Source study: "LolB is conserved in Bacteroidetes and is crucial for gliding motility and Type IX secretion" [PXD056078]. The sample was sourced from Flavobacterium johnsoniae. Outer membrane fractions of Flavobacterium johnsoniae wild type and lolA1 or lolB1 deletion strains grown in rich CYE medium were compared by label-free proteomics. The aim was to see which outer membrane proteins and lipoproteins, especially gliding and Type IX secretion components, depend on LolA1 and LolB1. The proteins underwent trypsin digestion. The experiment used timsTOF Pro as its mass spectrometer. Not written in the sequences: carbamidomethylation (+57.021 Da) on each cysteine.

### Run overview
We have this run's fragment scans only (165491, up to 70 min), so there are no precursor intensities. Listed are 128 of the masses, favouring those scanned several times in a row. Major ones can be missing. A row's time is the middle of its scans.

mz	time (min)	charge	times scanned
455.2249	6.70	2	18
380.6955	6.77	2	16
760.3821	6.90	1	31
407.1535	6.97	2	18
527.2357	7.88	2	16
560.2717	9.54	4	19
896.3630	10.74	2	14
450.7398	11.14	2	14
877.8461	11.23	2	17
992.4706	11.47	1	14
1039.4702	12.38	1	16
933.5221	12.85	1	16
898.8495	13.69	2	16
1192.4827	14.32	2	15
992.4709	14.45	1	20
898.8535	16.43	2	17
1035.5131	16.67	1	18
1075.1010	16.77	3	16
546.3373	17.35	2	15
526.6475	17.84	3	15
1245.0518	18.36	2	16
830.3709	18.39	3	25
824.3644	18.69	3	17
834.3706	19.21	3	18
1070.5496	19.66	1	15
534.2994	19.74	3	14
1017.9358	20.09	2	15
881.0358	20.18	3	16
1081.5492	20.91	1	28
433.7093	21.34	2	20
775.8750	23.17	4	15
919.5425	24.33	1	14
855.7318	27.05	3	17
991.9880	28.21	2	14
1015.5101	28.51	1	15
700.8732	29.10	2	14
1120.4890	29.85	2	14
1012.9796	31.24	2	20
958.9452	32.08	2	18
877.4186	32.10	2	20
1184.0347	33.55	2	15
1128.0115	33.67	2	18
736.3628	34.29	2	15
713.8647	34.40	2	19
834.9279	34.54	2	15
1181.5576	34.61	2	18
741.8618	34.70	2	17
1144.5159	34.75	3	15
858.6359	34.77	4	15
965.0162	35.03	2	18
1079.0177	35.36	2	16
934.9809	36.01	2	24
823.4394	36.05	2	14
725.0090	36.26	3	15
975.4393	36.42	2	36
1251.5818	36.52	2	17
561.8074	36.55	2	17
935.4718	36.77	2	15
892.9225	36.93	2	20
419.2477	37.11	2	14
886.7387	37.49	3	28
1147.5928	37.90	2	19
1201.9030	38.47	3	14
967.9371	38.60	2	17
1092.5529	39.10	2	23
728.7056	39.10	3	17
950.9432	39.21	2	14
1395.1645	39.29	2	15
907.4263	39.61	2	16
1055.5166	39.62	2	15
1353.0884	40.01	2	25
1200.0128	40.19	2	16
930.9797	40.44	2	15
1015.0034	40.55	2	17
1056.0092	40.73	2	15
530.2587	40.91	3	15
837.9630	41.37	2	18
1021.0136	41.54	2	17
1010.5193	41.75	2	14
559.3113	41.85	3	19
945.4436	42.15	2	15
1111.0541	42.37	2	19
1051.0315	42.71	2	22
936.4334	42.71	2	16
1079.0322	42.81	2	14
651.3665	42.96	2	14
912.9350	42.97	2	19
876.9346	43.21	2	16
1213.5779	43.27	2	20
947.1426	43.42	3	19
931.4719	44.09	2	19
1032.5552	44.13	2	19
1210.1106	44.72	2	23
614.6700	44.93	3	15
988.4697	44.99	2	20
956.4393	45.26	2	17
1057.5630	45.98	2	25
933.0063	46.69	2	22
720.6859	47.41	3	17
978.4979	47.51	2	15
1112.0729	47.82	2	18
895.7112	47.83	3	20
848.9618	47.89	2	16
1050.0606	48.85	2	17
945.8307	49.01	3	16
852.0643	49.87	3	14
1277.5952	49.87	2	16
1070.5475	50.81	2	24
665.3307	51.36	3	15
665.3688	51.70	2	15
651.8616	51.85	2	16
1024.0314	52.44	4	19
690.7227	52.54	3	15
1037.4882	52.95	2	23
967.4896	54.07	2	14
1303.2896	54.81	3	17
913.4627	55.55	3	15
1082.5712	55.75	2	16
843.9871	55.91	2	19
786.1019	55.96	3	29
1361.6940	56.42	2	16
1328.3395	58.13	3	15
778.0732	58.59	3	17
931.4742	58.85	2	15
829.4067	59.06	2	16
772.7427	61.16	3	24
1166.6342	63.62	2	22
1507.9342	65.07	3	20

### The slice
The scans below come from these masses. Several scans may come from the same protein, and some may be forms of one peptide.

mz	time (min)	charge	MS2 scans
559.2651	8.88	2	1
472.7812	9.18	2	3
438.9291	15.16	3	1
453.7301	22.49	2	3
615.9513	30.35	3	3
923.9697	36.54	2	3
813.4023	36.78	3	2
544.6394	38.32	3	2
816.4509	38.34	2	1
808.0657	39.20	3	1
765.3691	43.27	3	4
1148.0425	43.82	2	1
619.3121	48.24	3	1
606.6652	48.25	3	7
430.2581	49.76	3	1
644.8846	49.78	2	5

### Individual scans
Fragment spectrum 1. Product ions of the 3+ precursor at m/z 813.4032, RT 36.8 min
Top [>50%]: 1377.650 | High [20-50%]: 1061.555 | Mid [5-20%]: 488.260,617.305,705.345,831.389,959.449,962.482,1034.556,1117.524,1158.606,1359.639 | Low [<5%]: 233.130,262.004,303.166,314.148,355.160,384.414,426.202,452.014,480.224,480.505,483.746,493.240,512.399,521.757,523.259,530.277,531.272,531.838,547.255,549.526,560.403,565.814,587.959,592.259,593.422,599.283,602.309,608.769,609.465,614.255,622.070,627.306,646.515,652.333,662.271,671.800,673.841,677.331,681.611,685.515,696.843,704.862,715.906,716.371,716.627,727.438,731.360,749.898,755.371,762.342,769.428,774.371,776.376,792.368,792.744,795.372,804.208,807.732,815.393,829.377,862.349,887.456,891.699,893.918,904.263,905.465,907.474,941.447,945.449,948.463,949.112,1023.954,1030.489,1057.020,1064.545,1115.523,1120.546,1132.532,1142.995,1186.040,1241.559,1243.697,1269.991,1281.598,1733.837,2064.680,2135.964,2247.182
Peptide matches:
1) KMNAM(ox)ISLGVPYSAQDVENAQR (60%)
2) KM(ox)NAMISLGVPYSAQDVENAQR (40%)
Protein: cytochrome-c oxidase (Fjoh_2537, A5FGW0)
Labelled peaks, assuming the first: y12 1377.65 | b10 1061.56 | y8 959.45 | y7 831.39 | y5 617.31 | b9 962.48 | y10 1117.52 | y12-18 1359.64 | b6 705.35 | y4 488.26 | b11 1158.61 | int PYSAQ 547.26 | y6 716.37 | y9 1030.49 | y16 1733.84 | b8-18 887.46 | b7 792.37 | y15-17^2+ 815.39 | precursor-17^3+ 807.73 | b10^2+ 531.27 | y8-18 941.45 | b8 905.47 | b9-17 945.45 | b7-18 774.37 | b14-18^2+ 731.36 | b21^2+ 1132.53 | b12-18^2+ 652.33 | b5 592.26 | b13^2+ 704.86 | y8^2+ 480.22 | y5-18 599.28 | int NAQ 314.15

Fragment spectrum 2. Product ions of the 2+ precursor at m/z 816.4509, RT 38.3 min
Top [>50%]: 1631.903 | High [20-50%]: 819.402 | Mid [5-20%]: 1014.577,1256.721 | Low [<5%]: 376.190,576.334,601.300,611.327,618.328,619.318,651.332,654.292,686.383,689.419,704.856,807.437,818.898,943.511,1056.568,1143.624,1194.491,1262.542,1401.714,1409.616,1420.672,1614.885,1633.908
Peptide matches:
1) LFDNKPLDISLTQK (90%)
Protein: cytochrome-c oxidase (Fjoh_2537, A5FGW0)
Labelled peaks: precursor 1631.90 | y9 1014.58 | y11 1256.72 | b5 618.33 | y6 689.42 | b5-17 601.30 | y12^2+ 686.38 | y5 576.33 | precursor-18^2+ 807.44 | b10 1143.62 | b9 1056.57 | b3 376.19

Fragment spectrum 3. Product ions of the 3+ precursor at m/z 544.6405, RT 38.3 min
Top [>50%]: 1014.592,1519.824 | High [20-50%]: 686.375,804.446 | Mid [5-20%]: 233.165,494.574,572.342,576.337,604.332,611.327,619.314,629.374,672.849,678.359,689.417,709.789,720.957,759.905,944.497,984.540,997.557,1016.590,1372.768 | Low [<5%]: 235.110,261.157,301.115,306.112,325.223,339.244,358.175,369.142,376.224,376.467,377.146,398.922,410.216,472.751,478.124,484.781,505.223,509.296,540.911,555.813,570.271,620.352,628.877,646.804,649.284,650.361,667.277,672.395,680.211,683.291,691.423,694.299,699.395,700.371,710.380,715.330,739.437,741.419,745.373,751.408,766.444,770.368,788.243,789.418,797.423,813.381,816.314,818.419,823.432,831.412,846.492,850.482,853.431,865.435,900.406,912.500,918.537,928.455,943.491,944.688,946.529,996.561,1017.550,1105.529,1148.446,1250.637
Same neutral mass as scan 2, at another charge and at about the same time. Shared peaks include that scan's y5, y6, y9 and y12^2+.
Peptide matches:
1) LFDNKPLDISLTQK (99%)
Protein: cytochrome-c oxidase (Fjoh_2537, A5FGW0)
Labelled peaks: y9 1014.59 | y7 804.45 | y12^2+ 686.38 | y6 689.42 | y13^2+ 759.91 | y5 576.34 | a2 233.17 | y9-17 997.56 | y6-17 672.40 | int FDN 377.15 | y13-17^2+ 751.41 | b2 261.16 | y11-17^2+ 620.35 | b3-18 358.18 | y9-18 996.56 | b8 943.49 | y3 376.22

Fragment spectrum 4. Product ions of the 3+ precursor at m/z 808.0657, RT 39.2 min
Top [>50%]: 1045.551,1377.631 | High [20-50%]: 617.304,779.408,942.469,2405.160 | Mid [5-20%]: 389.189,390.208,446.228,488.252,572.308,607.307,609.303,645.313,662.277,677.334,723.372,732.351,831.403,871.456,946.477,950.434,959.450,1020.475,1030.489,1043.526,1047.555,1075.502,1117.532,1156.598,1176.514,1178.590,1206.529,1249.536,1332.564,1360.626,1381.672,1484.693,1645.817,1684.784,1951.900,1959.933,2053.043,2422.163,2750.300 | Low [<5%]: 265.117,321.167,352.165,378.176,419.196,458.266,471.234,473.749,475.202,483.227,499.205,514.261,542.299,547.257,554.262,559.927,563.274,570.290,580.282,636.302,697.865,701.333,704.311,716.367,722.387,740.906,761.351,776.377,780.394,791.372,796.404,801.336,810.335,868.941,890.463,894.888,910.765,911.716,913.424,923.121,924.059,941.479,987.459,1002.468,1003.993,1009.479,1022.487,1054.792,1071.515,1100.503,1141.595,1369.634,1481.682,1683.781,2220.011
Peptide matches:
1) KMNAMISLGVPYSAQDVENAQR (90%)
Protein: cytochrome-c oxidase (Fjoh_2537, A5FGW0)
Labelled peaks: y12 1377.63 | b10 1045.55 | y5 617.30 | y8 959.45 | y7 831.40 | b9 946.48 | y12-17 1360.63 | int PYSAQD 662.28 | y4 488.25 | b14-18^2+ 723.37 | y10 1117.53 | b8-18 871.46 | y9 1030.49 | y18-18 1959.93 | b9^2+ 473.75 | y6 716.37 | y4-17 471.23 | b15^2+ 796.40 | b7 776.38 | y10-17 1100.50
Likely interfering peptide: MEKPNTTFASCLTYGLYNQGK, 3+, precursor 808.39. Ions: y7 779.41 | y8 942.47 | b9 1020.48 | y10 1156.60 | b13 1481.68 | b19 2220.01

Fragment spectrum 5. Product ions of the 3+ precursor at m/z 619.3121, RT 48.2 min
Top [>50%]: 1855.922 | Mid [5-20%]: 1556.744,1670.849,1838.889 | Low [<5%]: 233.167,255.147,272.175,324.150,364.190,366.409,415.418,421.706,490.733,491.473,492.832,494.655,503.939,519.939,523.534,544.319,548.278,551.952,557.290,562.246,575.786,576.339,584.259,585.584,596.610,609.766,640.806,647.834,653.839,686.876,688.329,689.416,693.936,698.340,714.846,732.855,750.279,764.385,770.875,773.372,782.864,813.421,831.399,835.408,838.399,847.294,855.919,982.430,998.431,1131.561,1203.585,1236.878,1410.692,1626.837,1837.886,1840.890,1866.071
Peptide matches:
1) WLFDNKPLDISLTQK + a calcium ion in place of two protons (+37.947 Da) (site open) (40%)
2) something else (60%)
Protein: cytochrome-c oxidase (Fjoh_2537, A5FGW0), if the peptide is right
Labelled peaks: precursor 1855.92 | y13 1556.74 | y11^2+ 647.83 | a2 272.18 | y6 689.42 | y7^2+ 421.71 | b9^2+ 584.26 | b13-17^2+ 782.86 | b10^2+ 640.81 | y5 576.34

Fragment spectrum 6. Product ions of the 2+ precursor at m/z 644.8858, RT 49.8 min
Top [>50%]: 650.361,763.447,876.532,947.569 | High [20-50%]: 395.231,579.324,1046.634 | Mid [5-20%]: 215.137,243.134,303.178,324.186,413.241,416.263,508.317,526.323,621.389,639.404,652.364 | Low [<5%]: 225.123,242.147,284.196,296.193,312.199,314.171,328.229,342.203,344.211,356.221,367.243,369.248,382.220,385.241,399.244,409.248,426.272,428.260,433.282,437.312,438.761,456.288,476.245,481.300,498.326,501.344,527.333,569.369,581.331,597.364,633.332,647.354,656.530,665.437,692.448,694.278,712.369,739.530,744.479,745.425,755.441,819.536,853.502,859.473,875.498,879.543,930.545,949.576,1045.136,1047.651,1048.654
Peptide matches:
1) EIVALIAYIQR (99%)
Protein: cytochrome-c oxidase (Fjoh_2537, A5FGW0)
Labelled peaks: y6 763.45 | y8 947.57 | y5 650.36 | y7 876.53 | y4 579.32 | y9 1046.63 | b4-18 395.23 | b4 413.24 | b2 243.13 | b5-18 508.32 | y2 303.18 | a2 215.14 | b5 526.32 | y3 416.26 | b6 639.40 | b6-18 621.39 | b3 342.20 | int IVA 284.20 | a5 498.33 | y5-17 633.33 | y8-17 930.55 | b2-18 225.12 | int ALIA 369.25

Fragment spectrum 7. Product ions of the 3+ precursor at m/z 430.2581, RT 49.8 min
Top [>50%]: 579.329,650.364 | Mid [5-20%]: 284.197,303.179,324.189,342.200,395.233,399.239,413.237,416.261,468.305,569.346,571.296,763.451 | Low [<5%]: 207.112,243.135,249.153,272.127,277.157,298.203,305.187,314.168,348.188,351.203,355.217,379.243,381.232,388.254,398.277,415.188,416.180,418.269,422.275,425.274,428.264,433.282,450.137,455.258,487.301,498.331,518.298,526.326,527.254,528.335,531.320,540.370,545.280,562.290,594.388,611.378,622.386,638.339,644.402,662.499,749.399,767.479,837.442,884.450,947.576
The same neutral mass as scan 6, in a different charge state and at about the same time. Shared peaks include scan 6's b4, b5, y2, y3, y4, y5, y6 and y8.
Peptide matches:
1) EIVALIAYIQR (99%)
Protein: cytochrome-c oxidase (Fjoh_2537, A5FGW0)
Labelled peaks: y5 650.36 | y4 579.33 | y6 763.45 | y3 416.26 | b4 413.24 | b3 342.20 | b4-18 395.23 | y3-17 399.24 | y2 303.18 | b3-18 324.19 | int IVA 284.20 | y8 947.58 | b5 526.33 | b2 243.14 | a5 498.33 | int YI 277.16

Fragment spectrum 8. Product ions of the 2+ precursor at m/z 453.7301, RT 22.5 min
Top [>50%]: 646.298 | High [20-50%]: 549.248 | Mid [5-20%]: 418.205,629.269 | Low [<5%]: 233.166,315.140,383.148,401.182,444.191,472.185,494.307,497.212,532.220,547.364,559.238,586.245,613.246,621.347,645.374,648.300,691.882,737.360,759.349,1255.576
Peptide matches:
1) FIPMNER (99%)
Protein: cytochrome-c oxidase (Fjoh_2537, A5FGW0)
Labelled peaks: y5 646.30 | y4 549.25 | y3 418.21 | y5-17 629.27 | a2 233.17 | y3-17 401.18 | int PMNE 472.19 | y4-17 532.22 | y5-17^2+ 315.14

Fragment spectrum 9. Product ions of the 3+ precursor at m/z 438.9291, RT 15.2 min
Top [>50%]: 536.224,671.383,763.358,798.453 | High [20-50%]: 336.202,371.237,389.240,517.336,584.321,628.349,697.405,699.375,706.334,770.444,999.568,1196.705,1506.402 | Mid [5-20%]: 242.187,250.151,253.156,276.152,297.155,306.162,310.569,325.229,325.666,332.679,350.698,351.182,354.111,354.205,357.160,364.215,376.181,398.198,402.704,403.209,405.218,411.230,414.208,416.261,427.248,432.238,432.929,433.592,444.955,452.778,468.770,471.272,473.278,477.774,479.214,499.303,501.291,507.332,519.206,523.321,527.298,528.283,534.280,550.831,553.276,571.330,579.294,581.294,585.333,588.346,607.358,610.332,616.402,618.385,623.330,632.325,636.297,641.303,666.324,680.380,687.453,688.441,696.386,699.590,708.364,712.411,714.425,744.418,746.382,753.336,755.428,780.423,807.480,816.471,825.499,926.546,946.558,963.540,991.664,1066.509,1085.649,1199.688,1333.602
Peptide matches:
1) TLREQAVKIEK (98%)
Protein: cytochrome-c oxidase (Fjoh_2537, A5FGW0)
Labelled peaks: b7 798.45 | a6 671.38 | b6 699.38 | b5 628.35 | y4 517.34 | y3 389.24 | b3 371.24 | y10-17 1196.71 | y2 276.15 | y9^2+ 550.83 | y10^2+ 607.36 | b7-18 780.42 | b5-18 610.33 | b8 926.55 | y5 616.40 | b5-17^2+ 306.16 | precursor-18^3+ 432.93 | y6 687.45 | int LREQ 527.30 | int REQ 414.21

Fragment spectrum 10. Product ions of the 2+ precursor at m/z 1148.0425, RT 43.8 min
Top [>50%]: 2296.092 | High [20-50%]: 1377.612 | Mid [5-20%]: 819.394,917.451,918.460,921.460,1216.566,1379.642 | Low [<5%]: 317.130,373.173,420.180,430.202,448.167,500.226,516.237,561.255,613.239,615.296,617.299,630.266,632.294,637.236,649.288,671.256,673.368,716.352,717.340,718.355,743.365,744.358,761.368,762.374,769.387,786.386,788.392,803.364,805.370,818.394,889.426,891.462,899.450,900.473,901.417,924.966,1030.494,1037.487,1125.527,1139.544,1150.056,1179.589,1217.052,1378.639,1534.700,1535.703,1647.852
Peptide matches:
1) MNAMISLGVPYSAQ(deam)DVENAQR (25%)
2) MNAMISLGVPYSAQDVEN(deam)AQR (15%)
3) MNAMISLGVPYSAQDVENAQR with an M+1 precursor (10%)
4) MNAMISLGVPYSAQDVENAQ(deam)R (10%)
5) something else (40%)
Protein: cytochrome-c oxidase (Fjoh_2537, A5FGW0), if the peptide is right
Labelled peaks, assuming the first: b9 917.45 | b9-18 899.45 | b5 561.26 | b6-18 630.27 | precursor-17^2+ 1139.54 | y5 617.30 | b3 317.13 | b7-18 743.37 | b8 818.39 | y11-18^2+ 632.29 | b4 448.17 | y14 isotope 1535.70 | y14 1534.70 | y12 1378.64 | b7 761.37

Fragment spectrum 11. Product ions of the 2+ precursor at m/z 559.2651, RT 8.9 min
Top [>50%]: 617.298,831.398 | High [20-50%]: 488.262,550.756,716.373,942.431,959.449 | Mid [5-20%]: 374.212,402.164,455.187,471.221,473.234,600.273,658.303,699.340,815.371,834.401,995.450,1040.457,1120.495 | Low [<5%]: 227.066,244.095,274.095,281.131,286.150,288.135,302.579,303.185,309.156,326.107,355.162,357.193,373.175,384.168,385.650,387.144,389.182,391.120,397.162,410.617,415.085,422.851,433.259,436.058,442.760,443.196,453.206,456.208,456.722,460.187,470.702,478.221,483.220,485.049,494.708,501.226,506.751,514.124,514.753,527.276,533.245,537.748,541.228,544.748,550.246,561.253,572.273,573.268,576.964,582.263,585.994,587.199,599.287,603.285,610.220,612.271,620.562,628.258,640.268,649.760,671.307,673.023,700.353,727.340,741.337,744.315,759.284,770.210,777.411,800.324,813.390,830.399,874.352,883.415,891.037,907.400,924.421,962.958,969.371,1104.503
Relative to scan 4, the neutral mass is about 1304.66 Da lighter. Shared peaks include that scan's y4, y5, y6, y7 and y8.
Peptide matches:
1) SAQDVENAQR (99%)
Protein: cytochrome-c oxidase (Fjoh_2537, A5FGW0)
Labelled peaks: y5 617.30 | y7 831.40 | y8-17 942.43 | y8 959.45 | y4 488.26 | y6 716.37 | precursor-17^2+ 550.76 | y5-17 600.27 | b4 402.16 | a5 473.23 | y3 374.21 | y8-18^2+ 471.22 | y6-17 699.34 | b5 501.23 | y5-18 599.29 | y5^2+ 309.16 | b6-18 612.27 | b5-18 483.22 | y2-17 286.15 | y9-18^2+ 506.75 | y3-17 357.19 | y7-18 813.39 | int QD 244.10 | b7 744.32

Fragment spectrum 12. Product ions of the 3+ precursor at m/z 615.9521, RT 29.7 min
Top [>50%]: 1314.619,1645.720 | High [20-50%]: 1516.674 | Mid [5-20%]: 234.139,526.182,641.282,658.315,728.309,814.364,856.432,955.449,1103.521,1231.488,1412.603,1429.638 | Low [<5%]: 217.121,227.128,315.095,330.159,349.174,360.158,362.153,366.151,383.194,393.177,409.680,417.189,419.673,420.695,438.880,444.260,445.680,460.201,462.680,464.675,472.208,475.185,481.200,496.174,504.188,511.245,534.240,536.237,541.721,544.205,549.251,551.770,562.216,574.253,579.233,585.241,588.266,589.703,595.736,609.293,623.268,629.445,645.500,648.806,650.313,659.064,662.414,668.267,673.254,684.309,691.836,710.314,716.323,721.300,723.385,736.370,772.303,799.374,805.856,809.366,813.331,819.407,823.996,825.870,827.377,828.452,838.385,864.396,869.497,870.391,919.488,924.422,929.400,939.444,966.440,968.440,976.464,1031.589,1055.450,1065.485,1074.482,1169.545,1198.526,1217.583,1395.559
Peptide matches:
1) SLESDPDFVKSYEDSK (98%)
Protein: cytochrome-c oxidase (Fjoh_2537, A5FGW0)
Labelled peaks: y14 1645.72 | y11 1314.62 | y13 1516.67 | y14-18^2+ 814.36 | y12 1429.64 | y5 641.28 | y12-17 1412.60 | y6 728.31 | y11-18^2+ 648.81 | y5-18 623.27 | y3 349.17 | y10 1217.58 | y10^2+ 609.29 | int PDF 360.16 | int DPDF 475.19 | y7-18 838.39 | y2-17 217.12 | y9^2+ 551.77 | y4-18 460.20

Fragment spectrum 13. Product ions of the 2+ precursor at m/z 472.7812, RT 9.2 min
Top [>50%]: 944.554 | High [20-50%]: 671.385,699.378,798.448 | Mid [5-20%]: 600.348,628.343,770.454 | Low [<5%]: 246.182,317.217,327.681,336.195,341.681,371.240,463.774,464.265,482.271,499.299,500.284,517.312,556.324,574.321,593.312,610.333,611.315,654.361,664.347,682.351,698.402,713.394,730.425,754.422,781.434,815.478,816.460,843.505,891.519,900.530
Compared with scan 9, this peptide measures about 370.22 Da lighter. The peaks in common include that scan's b3, b5, b6 and b7. Shifted by that mass: scan 9's y5 to 246.18 (y2 here).
Peptide matches:
1) TLREQAVK (99%)
Protein: cytochrome-c oxidase (Fjoh_2537, A5FGW0)
Labelled peaks: precursor 944.55 | b6 699.38 | b7 798.45 | a6 671.39 | a7 770.45 | b5 628.34 | a5 600.35 | b4 500.28 | y6-17 713.39 | y6 730.43 | precursor-17^2+ 464.27 | b6-17 682.35 | y5 574.32 | b3 371.24 | y2 246.18 | b6-17^2+ 341.68 | precursor-18^2+ 463.77 | y3 317.22 | b5-18 610.33 | b5-17 611.32 | b4-18 482.27 | y7 843.51

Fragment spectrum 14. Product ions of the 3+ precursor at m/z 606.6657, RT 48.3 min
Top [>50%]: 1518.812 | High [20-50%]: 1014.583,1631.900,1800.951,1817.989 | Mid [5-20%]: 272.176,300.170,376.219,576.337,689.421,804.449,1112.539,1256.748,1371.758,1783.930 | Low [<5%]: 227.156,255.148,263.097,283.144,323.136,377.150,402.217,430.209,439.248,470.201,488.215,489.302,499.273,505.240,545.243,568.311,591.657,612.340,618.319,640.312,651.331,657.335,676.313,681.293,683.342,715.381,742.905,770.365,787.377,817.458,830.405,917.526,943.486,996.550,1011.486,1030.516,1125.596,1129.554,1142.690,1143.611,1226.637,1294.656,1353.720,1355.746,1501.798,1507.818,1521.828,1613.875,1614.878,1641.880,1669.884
Relative to scan 3, this peptide measures about 186.08 Da heavier. Shared peaks include scan 3's y3, y5, y6, y7 and y9. Moved by the same mass: that scan's b8 to 1129.55 (b9 here).
Peptide matches:
1) WLFDNKPLDISLTQK (99%)
Protein: cytochrome-c oxidase (Fjoh_2537, A5FGW0)
Labelled peaks: y13 1518.81 | y14 1631.90 | y9 1014.58 | precursor 1817.99 | y12 1371.76 | y5 576.34 | a2 272.18 | y6 689.42 | y7 804.45 | b2 300.17 | b9-17 1112.54 | y3 376.22 | y13-17 1501.80 | y10 1142.69 | b6-17 787.38 | y4 489.30 | y9-17^2+ 499.27 | y8 917.53 | y14-17 1614.88 | int FDNK 505.24 | b5 676.31 | y14-18 1613.88 | y12-18 1353.72 | b9 1129.55

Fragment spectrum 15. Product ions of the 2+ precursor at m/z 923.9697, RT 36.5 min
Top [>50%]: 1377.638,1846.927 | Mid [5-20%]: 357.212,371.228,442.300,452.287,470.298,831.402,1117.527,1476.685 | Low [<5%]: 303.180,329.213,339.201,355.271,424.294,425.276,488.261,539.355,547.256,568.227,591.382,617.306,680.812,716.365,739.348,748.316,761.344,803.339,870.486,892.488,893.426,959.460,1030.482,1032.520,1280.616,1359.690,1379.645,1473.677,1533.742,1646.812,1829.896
Against scan 4, this peptide measures about 575.25 Da lighter. Recurring here: that scan's y4, y5, y6, y7, y8, y9, y10 and y12. Shifted by that mass: scan 4's b9 to 371.23 (b4 here), b10 to 470.30 (b5 here).
Peptide matches:
1) ISLGVPYSAQDVENAQR (99%)
Protein: cytochrome-c oxidase (Fjoh_2537, A5FGW0)
Labelled peaks: y12 1377.64 | precursor 1846.93 | b5 470.30 | int SLGV 357.21 | b4 371.23 | b5-18 452.29 | y10 1117.53 | y7 831.40 | y13 1476.69 | y6 716.37 | y14 1533.74 | y5 617.31 | y4 488.26 | y12-17^2+ 680.81 | int PYSAQ 547.26 | y15 1646.81 | y8 959.46 | y9 1030.48 | b13 1359.69 | b9-18 870.49 | y2 303.18

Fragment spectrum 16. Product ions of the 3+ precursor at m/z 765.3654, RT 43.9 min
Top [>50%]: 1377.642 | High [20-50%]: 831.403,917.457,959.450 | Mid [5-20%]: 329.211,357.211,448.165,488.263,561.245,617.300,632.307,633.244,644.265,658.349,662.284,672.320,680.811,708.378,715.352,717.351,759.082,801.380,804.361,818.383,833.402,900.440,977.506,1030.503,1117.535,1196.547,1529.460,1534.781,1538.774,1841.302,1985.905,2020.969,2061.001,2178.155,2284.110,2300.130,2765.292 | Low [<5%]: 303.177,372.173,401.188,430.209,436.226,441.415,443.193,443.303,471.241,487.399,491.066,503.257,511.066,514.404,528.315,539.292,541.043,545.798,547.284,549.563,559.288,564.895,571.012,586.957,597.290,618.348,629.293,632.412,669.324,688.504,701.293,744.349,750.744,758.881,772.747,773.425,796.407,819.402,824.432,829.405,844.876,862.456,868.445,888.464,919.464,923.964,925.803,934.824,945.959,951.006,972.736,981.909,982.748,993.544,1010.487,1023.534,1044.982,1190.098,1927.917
Compared with scan 4, this peptide measures about 128.10 Da lighter. Shared peaks include that scan's y4, y5, y7, y8, y9, y10 and y12. Shifted by that mass: scan 4's b9 to 818.38 (b8 here), b10 to 917.46 (b9 here).
Peptide matches:
1) MNAMISLGVPYSAQDVENAQR (99%)
Protein: cytochrome-c oxidase (Fjoh_2537, A5FGW0)
Labelled peaks: y12 1377.64 | b9 917.46 | y7 831.40 | y8 959.45 | y5 617.30 | b8 818.38 | y4 488.26 | y12-17^2+ 680.81 | b5 561.25 | y10 1117.54 | int SLGV 357.21 | y9 1030.50 | b4 448.17 | b9-17 900.44 | y17^2+ 923.96 | b7-17 744.35 | y2 303.18 | int NAMI 430.21

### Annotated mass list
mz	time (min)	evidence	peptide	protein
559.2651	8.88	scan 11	SAQDVENAQR	cytochrome-c oxidase (A5FGW0)
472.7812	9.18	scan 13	TLREQAVK	cytochrome-c oxidase (A5FGW0)
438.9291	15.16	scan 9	TLREQAVKIEK	cytochrome-c oxidase (A5FGW0)
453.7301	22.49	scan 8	FIPMNER	cytochrome-c oxidase (A5FGW0)
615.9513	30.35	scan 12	SLESDPDFVKSYEDSK	cytochrome-c oxidase (A5FGW0)
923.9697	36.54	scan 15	ISLGVPYSAQDVENAQR	cytochrome-c oxidase (A5FGW0)
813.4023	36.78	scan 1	KMNAM(ox)ISLGVPYSAQDVENAQR (site uncertain)	cytochrome-c oxidase (A5FGW0)
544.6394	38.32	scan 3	LFDNKPLDISLTQK	cytochrome-c oxidase (A5FGW0)
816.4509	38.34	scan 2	LFDNKPLDISLTQK	cytochrome-c oxidase (A5FGW0)
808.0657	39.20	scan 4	KMNAMISLGVPYSAQDVENAQR	cytochrome-c oxidase (A5FGW0)
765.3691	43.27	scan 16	MNAMISLGVPYSAQDVENAQR	cytochrome-c oxidase (A5FGW0)
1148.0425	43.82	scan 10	MNAMISLGVPYSAQ(deam)DVENAQR (only a guess)	cytochrome-c oxidase (A5FGW0), if the peptide is right
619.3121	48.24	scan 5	WLFDNKPLDISLTQK + a calcium ion in place of two protons (+37.947 Da) (site open) (only a guess)	cytochrome-c oxidase (A5FGW0), if the peptide is right
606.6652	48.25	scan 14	WLFDNKPLDISLTQK	cytochrome-c oxidase (A5FGW0)
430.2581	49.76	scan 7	EIVALIAYIQR	cytochrome-c oxidase (A5FGW0)
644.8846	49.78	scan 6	EIVALIAYIQR	cytochrome-c oxidase (A5FGW0)

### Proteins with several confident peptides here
- Scans 1, 2, 3, 4, 6, 7, 8, 9, 11, 12, 13, 14, 15 and 16: 11 peptides of cytochrome-c oxidase (Fjoh_2537, A5FGW0). These scans cover residues 626-689 and 699-716 of its 727 residues. Scans 5 and 10 may belong here too.